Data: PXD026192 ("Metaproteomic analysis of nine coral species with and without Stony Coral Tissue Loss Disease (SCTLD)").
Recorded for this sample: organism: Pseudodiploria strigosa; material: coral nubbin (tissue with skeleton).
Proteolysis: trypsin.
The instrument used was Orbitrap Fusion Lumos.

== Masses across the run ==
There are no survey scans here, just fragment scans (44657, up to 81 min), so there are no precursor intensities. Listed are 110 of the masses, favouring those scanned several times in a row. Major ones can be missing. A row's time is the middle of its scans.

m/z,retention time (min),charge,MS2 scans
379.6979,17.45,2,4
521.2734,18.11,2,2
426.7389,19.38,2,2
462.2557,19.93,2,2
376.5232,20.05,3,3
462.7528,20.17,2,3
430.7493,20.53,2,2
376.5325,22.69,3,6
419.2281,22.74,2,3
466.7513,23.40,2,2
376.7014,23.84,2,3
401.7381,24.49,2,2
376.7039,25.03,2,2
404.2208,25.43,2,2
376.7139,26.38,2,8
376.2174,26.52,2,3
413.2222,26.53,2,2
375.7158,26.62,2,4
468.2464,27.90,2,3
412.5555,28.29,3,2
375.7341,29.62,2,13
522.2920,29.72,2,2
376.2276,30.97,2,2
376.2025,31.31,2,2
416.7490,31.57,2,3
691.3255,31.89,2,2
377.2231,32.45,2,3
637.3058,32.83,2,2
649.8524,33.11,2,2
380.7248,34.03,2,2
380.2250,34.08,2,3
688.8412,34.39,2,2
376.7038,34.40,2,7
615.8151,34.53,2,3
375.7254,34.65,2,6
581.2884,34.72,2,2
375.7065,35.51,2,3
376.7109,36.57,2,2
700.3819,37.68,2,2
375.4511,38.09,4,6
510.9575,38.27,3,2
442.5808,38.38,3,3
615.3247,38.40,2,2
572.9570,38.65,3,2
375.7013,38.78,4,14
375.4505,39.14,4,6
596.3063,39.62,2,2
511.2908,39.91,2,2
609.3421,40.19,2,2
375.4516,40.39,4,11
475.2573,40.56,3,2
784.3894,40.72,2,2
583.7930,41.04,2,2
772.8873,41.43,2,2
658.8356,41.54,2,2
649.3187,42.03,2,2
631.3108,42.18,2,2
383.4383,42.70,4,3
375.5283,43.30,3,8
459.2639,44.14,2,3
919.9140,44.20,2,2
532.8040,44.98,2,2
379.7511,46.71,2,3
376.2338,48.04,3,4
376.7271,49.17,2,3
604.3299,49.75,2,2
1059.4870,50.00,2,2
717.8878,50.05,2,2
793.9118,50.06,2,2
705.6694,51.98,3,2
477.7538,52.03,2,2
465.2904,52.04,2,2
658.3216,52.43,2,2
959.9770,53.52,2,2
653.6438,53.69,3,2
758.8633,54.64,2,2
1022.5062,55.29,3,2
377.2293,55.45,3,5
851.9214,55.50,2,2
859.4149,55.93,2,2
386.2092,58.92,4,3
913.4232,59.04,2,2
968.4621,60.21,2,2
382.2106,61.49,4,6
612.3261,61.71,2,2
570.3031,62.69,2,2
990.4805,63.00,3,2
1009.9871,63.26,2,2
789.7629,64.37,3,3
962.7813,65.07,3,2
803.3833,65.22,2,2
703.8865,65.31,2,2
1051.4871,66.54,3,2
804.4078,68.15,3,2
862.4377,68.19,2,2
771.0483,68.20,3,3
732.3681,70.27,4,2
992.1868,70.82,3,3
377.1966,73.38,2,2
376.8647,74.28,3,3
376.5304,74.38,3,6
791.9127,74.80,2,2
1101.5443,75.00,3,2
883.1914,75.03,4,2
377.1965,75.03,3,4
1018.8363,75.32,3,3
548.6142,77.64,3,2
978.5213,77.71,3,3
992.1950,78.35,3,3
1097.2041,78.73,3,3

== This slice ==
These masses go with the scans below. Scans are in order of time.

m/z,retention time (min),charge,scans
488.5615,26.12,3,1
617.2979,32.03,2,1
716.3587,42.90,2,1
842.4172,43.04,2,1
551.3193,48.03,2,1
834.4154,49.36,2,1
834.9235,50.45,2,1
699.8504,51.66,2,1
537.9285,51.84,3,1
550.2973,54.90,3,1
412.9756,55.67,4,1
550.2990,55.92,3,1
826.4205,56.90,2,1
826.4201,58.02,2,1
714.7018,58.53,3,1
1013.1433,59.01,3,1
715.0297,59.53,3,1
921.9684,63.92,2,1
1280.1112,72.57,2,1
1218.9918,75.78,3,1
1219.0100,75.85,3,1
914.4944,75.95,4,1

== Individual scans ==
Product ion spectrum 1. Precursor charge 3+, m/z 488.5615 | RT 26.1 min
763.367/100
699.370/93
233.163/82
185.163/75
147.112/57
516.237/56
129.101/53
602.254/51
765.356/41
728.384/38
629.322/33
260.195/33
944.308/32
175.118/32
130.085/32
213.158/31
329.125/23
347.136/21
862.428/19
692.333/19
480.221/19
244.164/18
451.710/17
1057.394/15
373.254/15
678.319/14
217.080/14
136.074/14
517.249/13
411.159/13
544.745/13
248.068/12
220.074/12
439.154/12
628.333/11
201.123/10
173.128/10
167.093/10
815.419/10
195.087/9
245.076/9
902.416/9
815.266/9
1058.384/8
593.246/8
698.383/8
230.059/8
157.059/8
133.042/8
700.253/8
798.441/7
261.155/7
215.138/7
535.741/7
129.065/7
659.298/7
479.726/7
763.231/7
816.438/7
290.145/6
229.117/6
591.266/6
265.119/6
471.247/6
Peak identities:
  147.112 y1
  260.195 y2
  678.319 y6
  765.356 y7
  902.416 y8
  451.710 y8^2
  480.221 y9^2
  544.745 y10^2
  602.254 y11^2
  261.155 b2
  129.101 y1-H2O
  130.085 y1-NH3
  535.741 y10-H2O^2
  593.246 y11-H2O^2
  233.163 a2
  411.159 int EGHS
  439.154 int DEGH
Call: FIDEGHSSSDEIK, firm

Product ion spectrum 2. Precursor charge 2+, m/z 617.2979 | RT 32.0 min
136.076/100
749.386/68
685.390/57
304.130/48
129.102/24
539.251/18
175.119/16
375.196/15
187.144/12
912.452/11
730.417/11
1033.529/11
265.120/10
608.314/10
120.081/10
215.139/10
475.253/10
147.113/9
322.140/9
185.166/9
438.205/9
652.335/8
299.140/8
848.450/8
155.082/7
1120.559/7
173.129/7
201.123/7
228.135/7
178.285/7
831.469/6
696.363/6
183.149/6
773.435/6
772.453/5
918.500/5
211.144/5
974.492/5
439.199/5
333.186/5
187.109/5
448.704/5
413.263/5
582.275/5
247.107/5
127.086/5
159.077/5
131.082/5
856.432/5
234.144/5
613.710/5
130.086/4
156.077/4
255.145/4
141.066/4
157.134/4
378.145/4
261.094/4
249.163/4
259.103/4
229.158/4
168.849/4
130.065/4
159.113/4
Peak identities:
  147.113 y1
  234.144 y2
  438.205 y4
  539.251 y5
  652.335 y6
  749.386 y7
  375.196 y7^2
  912.452 y8
  159.077 b2
  322.140 b3
  129.102 y1-H2O
  130.086 y1-NH3
  475.253 y5-CH4SO
  685.390 y7-CH4SO
  848.450 y8-CH4SO
  141.066 b2-H2O
  304.130 b3-H2O
  131.082 a2
  183.149 int PL-CO
  187.144 int LT-CO
  211.144 int PL
  215.139 int LT
  247.107 int TY-H2O
  265.120 int TY
  136.076 imm(Y)
Call: GTYYPLTGM(+15.99)SK, firm

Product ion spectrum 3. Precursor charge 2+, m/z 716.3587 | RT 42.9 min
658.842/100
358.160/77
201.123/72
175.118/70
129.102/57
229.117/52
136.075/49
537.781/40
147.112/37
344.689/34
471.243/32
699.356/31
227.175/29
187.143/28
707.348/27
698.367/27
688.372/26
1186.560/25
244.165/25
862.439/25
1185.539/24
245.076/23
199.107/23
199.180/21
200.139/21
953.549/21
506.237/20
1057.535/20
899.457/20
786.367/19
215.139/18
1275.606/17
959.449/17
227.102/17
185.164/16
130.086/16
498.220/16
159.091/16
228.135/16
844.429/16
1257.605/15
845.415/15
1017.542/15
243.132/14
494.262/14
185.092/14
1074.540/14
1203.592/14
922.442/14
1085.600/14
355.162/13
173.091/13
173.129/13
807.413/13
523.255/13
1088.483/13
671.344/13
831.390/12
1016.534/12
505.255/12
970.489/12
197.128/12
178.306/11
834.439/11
Peak identities:
  175.118 y1
  688.372 y5
  494.262 y8^2
  1074.540 y9
  537.781 y9^2
  1203.592 y10
  658.842 y11^2
  229.117 b2
  358.160 b3
  671.344 y5-NH3
  786.367 y6-NH3
  899.457 y7-NH3
  970.489 y8-NH3
  1186.560 y10-NH3
  498.220 b5-H2O
  201.123 a2
  707.348 precursor-H2O^2
  215.139 int LE-CO
  243.132 int LE
  245.076 int DE
Call: DLESALDEEVRR, firm

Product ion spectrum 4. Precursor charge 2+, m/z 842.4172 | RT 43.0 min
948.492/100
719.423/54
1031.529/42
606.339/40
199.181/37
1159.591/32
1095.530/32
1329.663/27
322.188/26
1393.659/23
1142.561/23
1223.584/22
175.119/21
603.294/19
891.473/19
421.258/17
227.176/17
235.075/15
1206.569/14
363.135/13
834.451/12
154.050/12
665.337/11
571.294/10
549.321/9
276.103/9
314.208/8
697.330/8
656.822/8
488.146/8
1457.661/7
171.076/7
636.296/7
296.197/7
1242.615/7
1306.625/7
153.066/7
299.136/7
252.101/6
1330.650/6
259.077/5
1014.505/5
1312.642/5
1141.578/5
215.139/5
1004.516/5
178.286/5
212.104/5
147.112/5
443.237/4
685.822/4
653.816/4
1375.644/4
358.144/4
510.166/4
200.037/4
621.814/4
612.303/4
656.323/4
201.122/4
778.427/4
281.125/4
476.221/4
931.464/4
Peak identities:
  175.119 y1
  322.188 y2
  421.258 y3
  549.321 y4
  606.339 y5
  719.423 y6
  834.451 y7
  891.473 y8
  948.492 y9
  1095.530 y10
  1223.584 y11
  612.303 y11^2
  685.822 y12^2
  1457.661 y13
  227.176 b2
  314.208 b3
  931.464 y9-NH3
  1031.529 y10-CH4SO
  1159.591 y11-CH4SO
  1206.569 y11-NH3
  603.294 y11-H2O^2
  1306.625 y12-CH4SO
  653.816 y12-CH4SO^2
  1393.659 y13-CH4SO
  296.197 b3-H2O
  443.237 b4-H2O
  571.294 b5-H2O
  199.181 a2
  201.122 int IS
  235.075 int SM(+15.99)
  276.103 int M(+15.99)Q
  363.135 int SM(+15.99)Q
  476.221 int ISM(+15.99)Q
Call: IISM(+15.99)QM(+15.99)GGDLGQVFR, firm

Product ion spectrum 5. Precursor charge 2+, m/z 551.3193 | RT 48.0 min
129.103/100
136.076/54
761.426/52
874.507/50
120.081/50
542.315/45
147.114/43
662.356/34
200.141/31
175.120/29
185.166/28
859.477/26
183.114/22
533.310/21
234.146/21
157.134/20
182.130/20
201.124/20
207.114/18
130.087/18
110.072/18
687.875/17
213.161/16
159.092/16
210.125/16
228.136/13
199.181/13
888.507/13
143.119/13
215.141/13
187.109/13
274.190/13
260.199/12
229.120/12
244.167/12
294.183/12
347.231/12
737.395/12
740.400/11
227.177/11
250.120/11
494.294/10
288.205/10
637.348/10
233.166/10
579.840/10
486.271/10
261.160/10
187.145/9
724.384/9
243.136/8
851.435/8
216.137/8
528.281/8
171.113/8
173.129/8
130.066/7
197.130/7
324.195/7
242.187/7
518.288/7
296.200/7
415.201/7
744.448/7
Peak identities:
  147.114 y1
  234.146 y2
  347.231 y3
  533.310 y4
  662.356 y5
  761.426 y6
  874.507 y7
  228.136 b2
  129.103 y1-H2O
  130.087 y1-NH3
  216.137 y2-H2O
  210.125 b2-H2O
  324.195 b3-NH3
  200.141 a2
  542.315 precursor-H2O^2
  415.201 int VEW
  528.281 int IVEW
  159.092 imm(W)
Call: QVIVEWLSK, firm

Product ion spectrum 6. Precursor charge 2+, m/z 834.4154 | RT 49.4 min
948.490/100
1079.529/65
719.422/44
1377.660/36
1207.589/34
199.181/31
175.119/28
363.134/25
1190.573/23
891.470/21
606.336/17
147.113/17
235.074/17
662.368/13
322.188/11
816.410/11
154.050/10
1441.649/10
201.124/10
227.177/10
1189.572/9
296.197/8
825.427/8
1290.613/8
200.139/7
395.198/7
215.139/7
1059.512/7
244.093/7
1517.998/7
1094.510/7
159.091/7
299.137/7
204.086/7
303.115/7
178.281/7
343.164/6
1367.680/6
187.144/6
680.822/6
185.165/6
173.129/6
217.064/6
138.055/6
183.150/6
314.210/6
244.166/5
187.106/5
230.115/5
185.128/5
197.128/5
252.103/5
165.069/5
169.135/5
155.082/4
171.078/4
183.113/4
Compared with scan 4, the neutral mass is about 16.00 Da lighter. Recurring here: scan 4's b2, b3, y1, y2, y5, y6, y8 and y9. Shifted by that mass: that scan's y10 to 1079.529, y11 to 1207.589, y13 to 1441.649.
Peak identities:
  175.119 y1
  322.188 y2
  606.336 y5
  719.422 y6
  891.470 y8
  948.490 y9
  1079.529 y10
  1207.589 y11
  1441.649 y13
  227.177 b2
  314.210 b3
  1189.572 y11-H2O
  1190.573 y11-NH3
  1377.660 y13-CH4SO
  296.197 b3-H2O
  199.181 a2
  173.129 int IS-CO
  183.113 int IS-H2O
  201.124 int IS
  217.064 int SM(+15.99)-H2O
  235.074 int SM(+15.99)
  343.164 int GGDL
  363.134 int SM(+15.99)Q
Call: IISM(+15.99)QMGGDLGQVFR, firm

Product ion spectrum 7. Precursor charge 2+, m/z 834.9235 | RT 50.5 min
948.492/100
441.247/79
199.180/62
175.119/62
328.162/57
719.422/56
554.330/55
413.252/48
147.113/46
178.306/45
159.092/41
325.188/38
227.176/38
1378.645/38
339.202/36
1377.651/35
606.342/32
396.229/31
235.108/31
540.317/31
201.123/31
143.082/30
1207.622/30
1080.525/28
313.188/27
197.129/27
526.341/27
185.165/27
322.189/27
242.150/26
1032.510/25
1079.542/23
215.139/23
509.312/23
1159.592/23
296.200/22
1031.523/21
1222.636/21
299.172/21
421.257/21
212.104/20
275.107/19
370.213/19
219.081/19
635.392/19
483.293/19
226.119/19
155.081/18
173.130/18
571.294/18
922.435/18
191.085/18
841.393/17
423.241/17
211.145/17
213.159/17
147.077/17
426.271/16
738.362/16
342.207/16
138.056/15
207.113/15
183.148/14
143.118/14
Peak identities:
  175.119 y1
  322.189 y2
  421.257 y3
  606.342 y5
  719.422 y6
  948.492 y9
  1079.542 y10
  227.176 b2
  296.200 b3-H2O
  571.294 b5-H2O
  199.180 a2
  299.172 int LGQ
Call: IISM(+15.99)QMGGDLGQVFR at M+1, good; IISMQM(+15.99)GGDLGQVFR at M+1, speculative
The fragments leave the site open.

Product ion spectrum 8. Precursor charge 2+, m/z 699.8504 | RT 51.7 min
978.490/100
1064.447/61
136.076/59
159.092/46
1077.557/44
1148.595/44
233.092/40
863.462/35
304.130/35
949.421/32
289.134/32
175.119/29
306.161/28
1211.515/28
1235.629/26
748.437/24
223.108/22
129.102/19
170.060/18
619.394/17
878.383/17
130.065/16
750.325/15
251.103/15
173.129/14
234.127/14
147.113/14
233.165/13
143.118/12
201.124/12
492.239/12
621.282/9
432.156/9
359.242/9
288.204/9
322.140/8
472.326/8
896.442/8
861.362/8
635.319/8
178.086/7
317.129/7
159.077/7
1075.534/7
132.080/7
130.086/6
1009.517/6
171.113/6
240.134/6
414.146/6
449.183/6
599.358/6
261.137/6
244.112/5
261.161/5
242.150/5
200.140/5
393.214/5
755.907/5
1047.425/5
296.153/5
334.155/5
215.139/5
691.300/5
Peak identities:
  175.119 y1
  288.204 y2
  359.242 y3
  472.326 y4
  619.394 y5
  748.437 y6
  863.462 y7
  978.490 y8
  1077.557 y9
  1148.595 y10
  1235.629 y11
  251.103 b2
  322.140 b3
  233.092 b2-H2O
  304.130 b3-H2O
  223.108 a2
  143.118 int AV-CO
  159.077 int SA
  171.113 int AV
  233.165 int FL-CO
  261.161 int FL
  136.076 imm(Y)
Call: YSAVDDEFLALR, firm

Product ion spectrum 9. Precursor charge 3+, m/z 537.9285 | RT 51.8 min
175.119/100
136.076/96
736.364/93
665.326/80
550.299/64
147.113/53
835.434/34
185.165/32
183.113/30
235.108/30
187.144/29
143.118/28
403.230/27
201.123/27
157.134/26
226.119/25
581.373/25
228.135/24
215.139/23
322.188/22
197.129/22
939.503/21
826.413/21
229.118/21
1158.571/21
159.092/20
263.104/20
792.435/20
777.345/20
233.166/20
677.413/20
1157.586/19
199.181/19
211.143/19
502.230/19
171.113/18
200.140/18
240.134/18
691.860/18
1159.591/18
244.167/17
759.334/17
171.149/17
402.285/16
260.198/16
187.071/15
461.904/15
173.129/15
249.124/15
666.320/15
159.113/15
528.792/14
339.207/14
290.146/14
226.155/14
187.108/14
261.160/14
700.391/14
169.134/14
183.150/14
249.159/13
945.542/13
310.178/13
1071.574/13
Peak identities:
  175.119 y1
  290.146 y2
  403.230 y3
  550.299 y4
  665.326 y5
  736.364 y6
  835.434 y7
  777.345 b6
  240.134 b2-H2O
  502.230 b4-H2O
  759.334 b6-H2O
Call: EKDFEQVADFIDR, firm

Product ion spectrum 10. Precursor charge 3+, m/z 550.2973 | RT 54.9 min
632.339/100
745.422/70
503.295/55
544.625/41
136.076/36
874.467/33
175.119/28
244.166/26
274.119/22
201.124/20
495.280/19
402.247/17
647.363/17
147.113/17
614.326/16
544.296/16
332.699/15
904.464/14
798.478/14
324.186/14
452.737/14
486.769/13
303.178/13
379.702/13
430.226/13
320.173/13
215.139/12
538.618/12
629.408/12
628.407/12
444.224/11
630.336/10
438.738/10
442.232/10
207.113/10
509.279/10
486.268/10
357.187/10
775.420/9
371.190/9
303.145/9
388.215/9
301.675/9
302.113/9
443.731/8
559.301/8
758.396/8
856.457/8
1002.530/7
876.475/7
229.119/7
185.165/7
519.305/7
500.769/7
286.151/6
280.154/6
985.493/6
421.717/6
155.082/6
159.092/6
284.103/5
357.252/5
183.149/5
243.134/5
Peak identities:
  175.119 y1
  303.178 y2
  402.247 y3
  503.295 y4
  632.339 y5
  745.422 y6
  874.467 y7
  1002.530 y8
  320.173 b2
  519.305 b4
  647.363 b5
  324.186 b5^2
  775.420 b6
  388.215 b6^2
  904.464 b7
  452.737 b7^2
  509.279 b8^2
  286.151 y2-NH3
  486.268 y4-NH3
  614.326 y5-H2O
  856.457 y7-H2O
  985.493 y8-NH3
  303.145 b2-NH3
  630.336 b5-NH3
  758.396 b6-NH3
  379.702 b6-NH3^2
  443.731 b7-H2O^2
  444.224 b7-NH3^2
  500.769 b8-NH3^2
  876.475 a7
  544.296 precursor-H2O^3
  544.625 precursor-NH3^3
  201.124 int TV
  215.139 int EL-CO
  243.134 int EL
  136.076 imm(Y)
Call: YRKAQQELETVQR, firm

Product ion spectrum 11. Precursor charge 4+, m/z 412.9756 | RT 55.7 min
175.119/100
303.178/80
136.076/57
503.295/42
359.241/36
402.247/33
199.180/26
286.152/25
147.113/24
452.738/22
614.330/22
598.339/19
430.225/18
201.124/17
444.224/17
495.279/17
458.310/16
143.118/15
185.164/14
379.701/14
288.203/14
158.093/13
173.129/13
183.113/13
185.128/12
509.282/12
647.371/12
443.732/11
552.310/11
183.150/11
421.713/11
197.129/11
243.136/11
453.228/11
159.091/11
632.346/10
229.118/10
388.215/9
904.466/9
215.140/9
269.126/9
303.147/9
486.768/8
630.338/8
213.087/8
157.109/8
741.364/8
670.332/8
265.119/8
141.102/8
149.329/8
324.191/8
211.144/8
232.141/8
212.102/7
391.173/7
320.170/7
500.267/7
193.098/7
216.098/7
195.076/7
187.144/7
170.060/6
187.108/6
Same neutral mass as scan 10, at another charge. Shared peaks include scan 10's b7, b7^2, b8^2, y1, y2, y3, y4 and y5.
Peak identities:
  175.119 y1
  303.178 y2
  402.247 y3
  503.295 y4
  632.346 y5
  320.170 b2
  647.371 b5
  324.191 b5^2
  388.215 b6^2
  904.466 b7
  452.738 b7^2
  509.282 b8^2
  157.109 y1-H2O
  158.093 y1-NH3
  286.152 y2-NH3
  614.330 y5-H2O
  303.147 b2-NH3
  630.338 b5-NH3
  379.701 b6-NH3^2
  443.732 b7-H2O^2
  444.224 b7-NH3^2
  500.267 b8-H2O^2
  173.129 int TV-CO
  183.113 int TV-H2O
  201.124 int TV
  215.140 int EL-CO
  243.136 int EL
  136.076 imm(Y)
Call: YRKAQQELETVQR, firm

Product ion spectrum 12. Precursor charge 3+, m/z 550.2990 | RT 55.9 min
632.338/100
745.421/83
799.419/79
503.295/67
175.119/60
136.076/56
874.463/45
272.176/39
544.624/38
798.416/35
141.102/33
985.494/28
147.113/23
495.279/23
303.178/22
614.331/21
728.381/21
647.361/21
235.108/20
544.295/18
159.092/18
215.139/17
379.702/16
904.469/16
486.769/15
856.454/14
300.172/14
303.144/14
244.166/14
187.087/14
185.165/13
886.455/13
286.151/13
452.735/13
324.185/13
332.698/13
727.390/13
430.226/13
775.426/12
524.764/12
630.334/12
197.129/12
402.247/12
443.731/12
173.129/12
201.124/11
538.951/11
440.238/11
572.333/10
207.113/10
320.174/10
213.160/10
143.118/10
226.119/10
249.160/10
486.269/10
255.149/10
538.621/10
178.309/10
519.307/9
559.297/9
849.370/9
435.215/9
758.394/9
The same neutral mass as scan 11, in a different charge state and at about the same time. Recurring here: scan 11's b5^2, b7, b7^2, y1, y2, y3, y4 and y5.
Peak identities:
  175.119 y1
  303.178 y2
  402.247 y3
  503.295 y4
  632.338 y5
  745.421 y6
  874.463 y7
  320.174 b2
  519.307 b4
  647.361 b5
  324.185 b5^2
  775.426 b6
  904.469 b7
  452.735 b7^2
  286.151 y2-NH3
  486.269 y4-NH3
  614.331 y5-H2O
  856.454 y7-H2O
  985.494 y8-NH3
  303.144 b2-NH3
  630.334 b5-NH3
  758.394 b6-NH3
  379.702 b6-NH3^2
  886.455 b7-H2O
  443.731 b7-H2O^2
  544.295 precursor-H2O^3
  544.624 precursor-NH3^3
  173.129 int TV-CO
  201.124 int TV
  136.076 imm(Y)
Call: YRKAQQELETVQR, firm

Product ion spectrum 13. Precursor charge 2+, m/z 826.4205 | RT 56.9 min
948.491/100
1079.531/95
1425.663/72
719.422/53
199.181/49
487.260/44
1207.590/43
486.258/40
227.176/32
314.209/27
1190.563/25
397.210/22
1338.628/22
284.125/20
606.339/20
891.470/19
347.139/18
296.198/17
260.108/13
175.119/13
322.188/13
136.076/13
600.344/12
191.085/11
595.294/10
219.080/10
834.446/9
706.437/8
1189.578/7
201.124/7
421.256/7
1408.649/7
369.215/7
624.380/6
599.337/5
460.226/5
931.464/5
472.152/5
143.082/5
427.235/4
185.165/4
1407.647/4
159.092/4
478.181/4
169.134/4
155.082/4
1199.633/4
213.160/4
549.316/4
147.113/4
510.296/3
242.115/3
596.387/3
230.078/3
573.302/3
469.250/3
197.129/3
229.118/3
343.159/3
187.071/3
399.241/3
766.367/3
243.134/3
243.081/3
Relative to scan 6, this peptide measures about 15.99 Da lighter. Shared peaks include that scan's y1, y2, y5, y6, y8, y9, y10 and y11. Moved by the same mass: that scan's y13 to 1425.663.
Peak identities:
  175.119 y1
  322.188 y2
  421.256 y3
  549.316 y4
  606.339 y5
  719.422 y6
  834.446 y7
  891.470 y8
  948.491 y9
  1079.531 y10
  1207.590 y11
  1338.628 y12
  1425.663 y13
  227.176 b2
  314.209 b3
  573.302 b5
  931.464 y9-NH3
  1189.578 y11-H2O
  1190.563 y11-NH3
  595.294 y11-H2O^2
  1407.647 y13-H2O
  1408.649 y13-NH3
  296.198 b3-H2O
  427.235 b4-H2O
  199.181 a2
  191.085 int SM-CO
  201.124 int IS
  219.080 int SM
  229.118 int DL
  230.078 int GGD
  260.108 int MQ
  343.159 int GGDL
  347.139 int SMQ
  460.226 int ISMQ
  478.181 int SMQM
Call: IISMQMGGDLGQVFR, firm

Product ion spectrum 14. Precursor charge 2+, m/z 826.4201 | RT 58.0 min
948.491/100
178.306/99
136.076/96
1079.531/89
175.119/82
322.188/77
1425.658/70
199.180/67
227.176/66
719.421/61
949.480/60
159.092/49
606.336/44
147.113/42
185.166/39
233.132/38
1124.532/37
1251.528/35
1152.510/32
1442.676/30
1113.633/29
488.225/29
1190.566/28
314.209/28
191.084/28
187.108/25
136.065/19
Same precursor as scan 13. Recurring here: that scan's b3, y1, y2, y5, y6, y9, y10 and y13.
Peak identities:
  175.119 y1
  322.188 y2
  606.336 y5
  719.421 y6
  948.491 y9
  1079.531 y10
  1425.658 y13
  227.176 b2
  314.209 b3
  1190.566 y11-NH3
  199.180 a2
Call: IISMQMGGDLGQVFR, firm

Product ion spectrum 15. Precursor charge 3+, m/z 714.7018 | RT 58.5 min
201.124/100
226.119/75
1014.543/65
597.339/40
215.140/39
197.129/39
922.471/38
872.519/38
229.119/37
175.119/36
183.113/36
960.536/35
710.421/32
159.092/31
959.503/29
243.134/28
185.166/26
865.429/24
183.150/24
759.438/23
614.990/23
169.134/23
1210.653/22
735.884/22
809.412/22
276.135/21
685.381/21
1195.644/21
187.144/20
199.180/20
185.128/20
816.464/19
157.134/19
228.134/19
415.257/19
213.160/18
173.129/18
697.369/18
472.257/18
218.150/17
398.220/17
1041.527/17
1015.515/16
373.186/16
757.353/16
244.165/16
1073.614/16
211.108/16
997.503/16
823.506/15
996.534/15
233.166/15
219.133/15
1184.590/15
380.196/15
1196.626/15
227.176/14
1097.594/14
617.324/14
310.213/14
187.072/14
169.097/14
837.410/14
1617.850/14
Peak identities:
  218.150 y2
  597.339 y5
  710.421 y6
  823.506 y7
  1195.644 y10
  735.884 y12^2
  809.412 y13^2
  614.990 y15^3
  229.119 b2
  211.108 b2-H2O
  201.124 a2
  373.186 int PQF
  380.196 int IHE
Call: EVAPQFFQDEQIIHELAK, good

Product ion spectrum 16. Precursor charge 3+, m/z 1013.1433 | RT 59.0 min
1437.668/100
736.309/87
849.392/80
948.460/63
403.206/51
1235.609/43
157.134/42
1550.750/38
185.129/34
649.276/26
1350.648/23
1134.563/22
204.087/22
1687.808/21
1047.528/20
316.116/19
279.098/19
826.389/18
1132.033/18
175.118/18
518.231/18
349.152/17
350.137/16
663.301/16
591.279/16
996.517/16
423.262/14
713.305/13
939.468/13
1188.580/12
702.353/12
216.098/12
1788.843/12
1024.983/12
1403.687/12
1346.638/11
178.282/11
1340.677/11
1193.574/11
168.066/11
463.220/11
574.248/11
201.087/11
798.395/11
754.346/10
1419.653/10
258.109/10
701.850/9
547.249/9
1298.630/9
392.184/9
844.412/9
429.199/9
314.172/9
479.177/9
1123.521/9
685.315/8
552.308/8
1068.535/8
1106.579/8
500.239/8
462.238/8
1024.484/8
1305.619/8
Peak identities:
  175.118 y1
  403.206 y3
  518.231 y4
  649.276 y5
  736.309 y6
  849.392 y7
  948.460 y8
  1047.528 y9
Call: LYEM(+15.99)ELSQVQTHVSNTNVVLSMDNNR, good

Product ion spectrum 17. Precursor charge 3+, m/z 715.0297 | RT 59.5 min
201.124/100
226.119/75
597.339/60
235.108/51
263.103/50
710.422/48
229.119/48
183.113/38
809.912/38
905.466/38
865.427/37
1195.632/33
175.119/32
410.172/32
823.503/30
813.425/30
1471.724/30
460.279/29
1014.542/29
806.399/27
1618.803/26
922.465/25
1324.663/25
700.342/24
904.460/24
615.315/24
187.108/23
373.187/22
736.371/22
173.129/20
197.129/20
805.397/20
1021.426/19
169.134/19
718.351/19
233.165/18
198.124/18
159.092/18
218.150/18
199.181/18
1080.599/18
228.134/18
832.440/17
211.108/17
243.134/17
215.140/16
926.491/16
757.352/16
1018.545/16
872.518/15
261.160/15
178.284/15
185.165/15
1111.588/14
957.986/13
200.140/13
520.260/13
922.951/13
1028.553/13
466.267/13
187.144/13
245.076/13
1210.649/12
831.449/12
Relative to scan 15, the neutral mass is about 0.98 Da heavier. Shared peaks include scan 15's b2, y2, y5, y6, y7 and y10. Shifted by that mass, divided by the ion's charge: that scan's y12^2 to 736.371, y13^2 to 809.912, y15^3 to 615.315.
Peak identities:
  218.150 y2
  460.279 y4
  597.339 y5
  710.422 y6
  823.503 y7
  1080.599 y9
  1195.632 y10
  1324.663 y11
  1471.724 y12
  736.371 y12^2
  1618.803 y13
  809.912 y13^2
  922.465 y15^2
  615.315 y15^3
  957.986 y16^2
  229.119 b2
  200.140 y2-H2O
  865.427 y14-NH3^2
  211.108 b2-H2O
  201.124 a2
  373.187 int PQF
  520.260 int PQFF
Call: EVAPQFFQ(+0.98)DEQIIHELAK, firm

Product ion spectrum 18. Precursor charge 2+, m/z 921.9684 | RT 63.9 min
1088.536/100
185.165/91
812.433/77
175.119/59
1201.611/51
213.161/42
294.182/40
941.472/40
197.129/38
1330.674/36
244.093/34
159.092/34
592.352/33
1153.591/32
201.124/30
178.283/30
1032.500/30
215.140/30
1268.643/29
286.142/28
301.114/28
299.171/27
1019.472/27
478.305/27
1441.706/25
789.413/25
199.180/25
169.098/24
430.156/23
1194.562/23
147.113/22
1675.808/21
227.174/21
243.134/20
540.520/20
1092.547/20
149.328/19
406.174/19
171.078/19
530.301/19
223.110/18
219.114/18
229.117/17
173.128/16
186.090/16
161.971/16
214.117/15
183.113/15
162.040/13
Peak identities:
  147.113 y1
  294.182 y2
  478.305 y4
  592.352 y5
  812.433 y7
  941.472 y8
  1201.611 y10
  1330.674 y11
  213.161 b2
  1088.536 b10
  1441.706 y12-NH3
  185.165 a2
  286.142 int IGD
  299.171 int NAL
  301.114 int GDQ
  406.174 int GYNA
  430.156 int GDQE
Call: VIGDQELFEGYNALFK, firm

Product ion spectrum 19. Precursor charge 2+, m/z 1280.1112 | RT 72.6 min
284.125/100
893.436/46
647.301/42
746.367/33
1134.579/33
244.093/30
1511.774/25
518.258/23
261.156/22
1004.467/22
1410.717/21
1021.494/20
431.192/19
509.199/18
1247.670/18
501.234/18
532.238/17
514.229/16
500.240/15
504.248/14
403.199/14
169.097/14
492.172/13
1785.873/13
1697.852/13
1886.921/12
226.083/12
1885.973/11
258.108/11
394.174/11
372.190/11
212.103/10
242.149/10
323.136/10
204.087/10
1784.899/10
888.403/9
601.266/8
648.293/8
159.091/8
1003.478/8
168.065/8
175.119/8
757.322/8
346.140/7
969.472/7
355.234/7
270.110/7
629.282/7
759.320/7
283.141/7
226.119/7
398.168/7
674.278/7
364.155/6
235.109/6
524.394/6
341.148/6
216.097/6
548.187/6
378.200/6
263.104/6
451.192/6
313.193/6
Peak identities:
  261.156 y2
  518.258 y4
  647.301 y5
  746.367 y6
  893.436 y7
  1021.494 y8
  1134.579 y9
  1247.670 y10
  1410.717 y11
  1511.774 y12
  1697.852 y13
  1784.899 y14
  244.093 b2
  341.148 b3
  674.278 b6
  372.190 y3-H2O
  501.234 y4-NH3
  1003.478 y8-H2O
  1004.467 y8-NH3
  226.083 b2-H2O
  323.136 b3-H2O
  394.174 b4-H2O
  509.199 b5-H2O
  757.322 b7-H2O
  216.097 a2
  169.097 int PA
  212.103 int NP
  235.109 int DF-CO
  242.149 int LQ
  258.108 int EQ
  263.104 int DF
  283.141 int NPA
  284.125 int PAD
  355.234 int LLQ
  378.200 int TYL
  398.168 int NPAD
  431.192 int PADF
  504.248 int QFVE
  532.238 int PADFT
  159.091 imm(W)
Call: ENPADFTSWTYLLQFVEQENK, firm

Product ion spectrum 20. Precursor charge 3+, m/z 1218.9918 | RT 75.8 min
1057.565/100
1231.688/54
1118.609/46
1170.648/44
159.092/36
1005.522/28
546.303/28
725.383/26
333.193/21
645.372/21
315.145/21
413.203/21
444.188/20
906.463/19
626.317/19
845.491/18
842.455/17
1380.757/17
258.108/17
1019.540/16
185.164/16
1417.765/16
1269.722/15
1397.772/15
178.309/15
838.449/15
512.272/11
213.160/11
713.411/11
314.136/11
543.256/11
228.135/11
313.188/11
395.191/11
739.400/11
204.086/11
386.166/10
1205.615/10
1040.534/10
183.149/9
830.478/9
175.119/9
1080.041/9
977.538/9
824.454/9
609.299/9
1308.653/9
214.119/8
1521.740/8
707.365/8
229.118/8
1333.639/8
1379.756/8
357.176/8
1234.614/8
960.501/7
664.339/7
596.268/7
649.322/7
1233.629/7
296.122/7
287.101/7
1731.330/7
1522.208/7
Peak identities:
  333.193 y2
  546.303 y4
  645.372 y5
  845.491 y7
  960.501 y8
  1057.565 y9
  1170.648 y10
  1269.722 y11
  1397.772 y12
  1019.540 y18^2
  213.160 b2
  1040.534 y9-NH3
  1379.756 y12-H2O
  1380.757 y12-NH3
  185.164 a2
  214.119 int VGG
  228.135 int GGL
  296.122 int PDT-H2O
  313.188 int VVN
  314.136 int PDT
  357.176 int QEV
  413.203 int PDTV
  444.188 int WQE
  512.272 int PDTVV
  543.256 int WQEV
  626.317 int PDTVVN
  159.092 imm(W)
Call: IVGGLGREYIIWQEVVDNNVQVLPDTVVNVWK at M+3, speculative; IVGGLGREYIIWQEVVDN(+0.98)NVQVLPDTVVNVWK at M+2, speculative; IVGGLGREYIIWQEVVDNN(+0.98)VQVLPDTVVNVWK at M+2, speculative; IVGGLGREYIIWQ(+0.98)EVVDNNVQVLPDTVVNVWK at M+2, speculative
A deamidated peptide is hard to tell from a heavier isotope of the unmodified one.

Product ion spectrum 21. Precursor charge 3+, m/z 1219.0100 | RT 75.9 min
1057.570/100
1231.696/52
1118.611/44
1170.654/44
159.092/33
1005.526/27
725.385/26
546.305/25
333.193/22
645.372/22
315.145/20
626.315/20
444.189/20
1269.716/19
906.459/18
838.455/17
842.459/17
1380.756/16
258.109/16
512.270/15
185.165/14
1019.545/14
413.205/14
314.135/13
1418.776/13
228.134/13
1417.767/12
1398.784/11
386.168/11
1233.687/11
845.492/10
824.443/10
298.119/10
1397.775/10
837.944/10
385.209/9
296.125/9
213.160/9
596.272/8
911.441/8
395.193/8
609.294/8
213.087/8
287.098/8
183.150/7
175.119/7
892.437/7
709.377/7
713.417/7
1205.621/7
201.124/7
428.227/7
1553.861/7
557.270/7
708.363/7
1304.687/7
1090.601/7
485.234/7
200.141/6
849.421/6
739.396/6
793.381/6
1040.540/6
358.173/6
Peak identities:
  333.193 y2
  546.305 y4
  645.372 y5
  845.492 y7
  1057.570 y9
  1170.654 y10
  1269.716 y11
  1397.775 y12
  1019.545 y18^2
  213.160 b2
  1040.540 y9-NH3
  1380.756 y12-NH3
  185.165 a2
  228.134 int GGL
  296.125 int PDT-H2O
  314.135 int PDT
  413.205 int PDTV
  428.227 int IWQ
  444.189 int WQE
  512.270 int PDTVV
  557.270 int IWQE
  626.315 int PDTVVN
  159.092 imm(W)
  1398.784 y12 13C
Call: IVGGLGREYIIWQEVVDNNVQVLPDTVVNVWK at M+3, fair; IVGGLGREYIIWQEVVDN(+0.98)NVQVLPDTVVNVWK at M+2, speculative; IVGGLGREYIIWQEVVDNN(+0.98)VQVLPDTVVNVWK at M+2, speculative
A deamidated peptide is hard to tell from a heavier isotope of the unmodified one.

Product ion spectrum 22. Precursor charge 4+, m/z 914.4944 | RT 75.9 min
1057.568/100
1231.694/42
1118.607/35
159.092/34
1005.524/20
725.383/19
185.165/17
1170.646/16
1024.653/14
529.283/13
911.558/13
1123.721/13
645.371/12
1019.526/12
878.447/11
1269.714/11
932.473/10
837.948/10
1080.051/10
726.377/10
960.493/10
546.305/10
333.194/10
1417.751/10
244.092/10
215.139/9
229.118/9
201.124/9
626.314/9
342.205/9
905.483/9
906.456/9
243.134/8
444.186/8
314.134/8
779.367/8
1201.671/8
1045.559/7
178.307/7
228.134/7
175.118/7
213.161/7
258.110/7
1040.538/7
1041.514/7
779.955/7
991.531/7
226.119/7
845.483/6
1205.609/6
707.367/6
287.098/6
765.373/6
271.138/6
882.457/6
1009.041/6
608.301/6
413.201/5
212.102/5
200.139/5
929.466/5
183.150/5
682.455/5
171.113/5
Peak identities:
  333.194 y2
  546.305 y4
  645.371 y5
  845.483 y7
  1057.568 y9
  529.283 y9^2
  1170.646 y10
  1269.714 y11
  213.161 b2
  1040.538 y9-NH3
  185.165 a2
  228.134 int GGL
  314.134 int PDT
  413.201 int PDTV
  444.186 int WQE
  626.314 int PDTVVN
  159.092 imm(W)
Call: IVGGLGREYIIWQEVVDNN(+0.98)VQVLPDTVVNVWK at M+2, speculative; IVGGLGREYIIWQEVVDN(+0.98)NVQVLPDTVVNVWK at M+2, speculative; IVGGLGREYIIWQEVVDNNVQVLPDTVVNVWK at M+3, speculative; IVGGLGREYIIWQ(+0.98)EVVDNNVQVLPDTVVNVWK at M+2, speculative
A deamidated peptide is hard to tell from a heavier isotope of the unmodified one.

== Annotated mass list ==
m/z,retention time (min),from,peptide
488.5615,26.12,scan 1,FIDEGHSSSDEIK
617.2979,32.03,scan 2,GTYYPLTGM(+15.99)SK
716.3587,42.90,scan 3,DLESALDEEVRR
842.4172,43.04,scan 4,IISM(+15.99)QM(+15.99)GGDLGQVFR
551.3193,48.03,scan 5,QVIVEWLSK
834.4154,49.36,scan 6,IISM(+15.99)QMGGDLGQVFR
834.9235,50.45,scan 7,IISM(+15.99)QMGGDLGQVFR at M+1 (site uncertain)
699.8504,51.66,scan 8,YSAVDDEFLALR
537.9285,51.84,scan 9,EKDFEQVADFIDR
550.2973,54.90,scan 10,YRKAQQELETVQR
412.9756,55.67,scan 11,YRKAQQELETVQR
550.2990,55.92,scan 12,YRKAQQELETVQR
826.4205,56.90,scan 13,IISMQMGGDLGQVFR
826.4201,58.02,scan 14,IISMQMGGDLGQVFR
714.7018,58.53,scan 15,EVAPQFFQDEQIIHELAK
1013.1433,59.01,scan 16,LYEM(+15.99)ELSQVQTHVSNTNVVLSMDNNR
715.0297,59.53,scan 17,EVAPQFFQ(+0.98)DEQIIHELAK
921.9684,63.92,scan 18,VIGDQELFEGYNALFK
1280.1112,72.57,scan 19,ENPADFTSWTYLLQFVEQENK
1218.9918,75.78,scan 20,IVGGLGREYIIWQEVVDNNVQVLPDTVVNVWK at M+3 (uncertain)
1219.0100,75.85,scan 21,IVGGLGREYIIWQEVVDNNVQVLPDTVVNVWK at M+3 (uncertain)
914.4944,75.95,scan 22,IVGGLGREYIIWQEVVDNN(+0.98)VQVLPDTVVNVWK at M+2 (uncertain)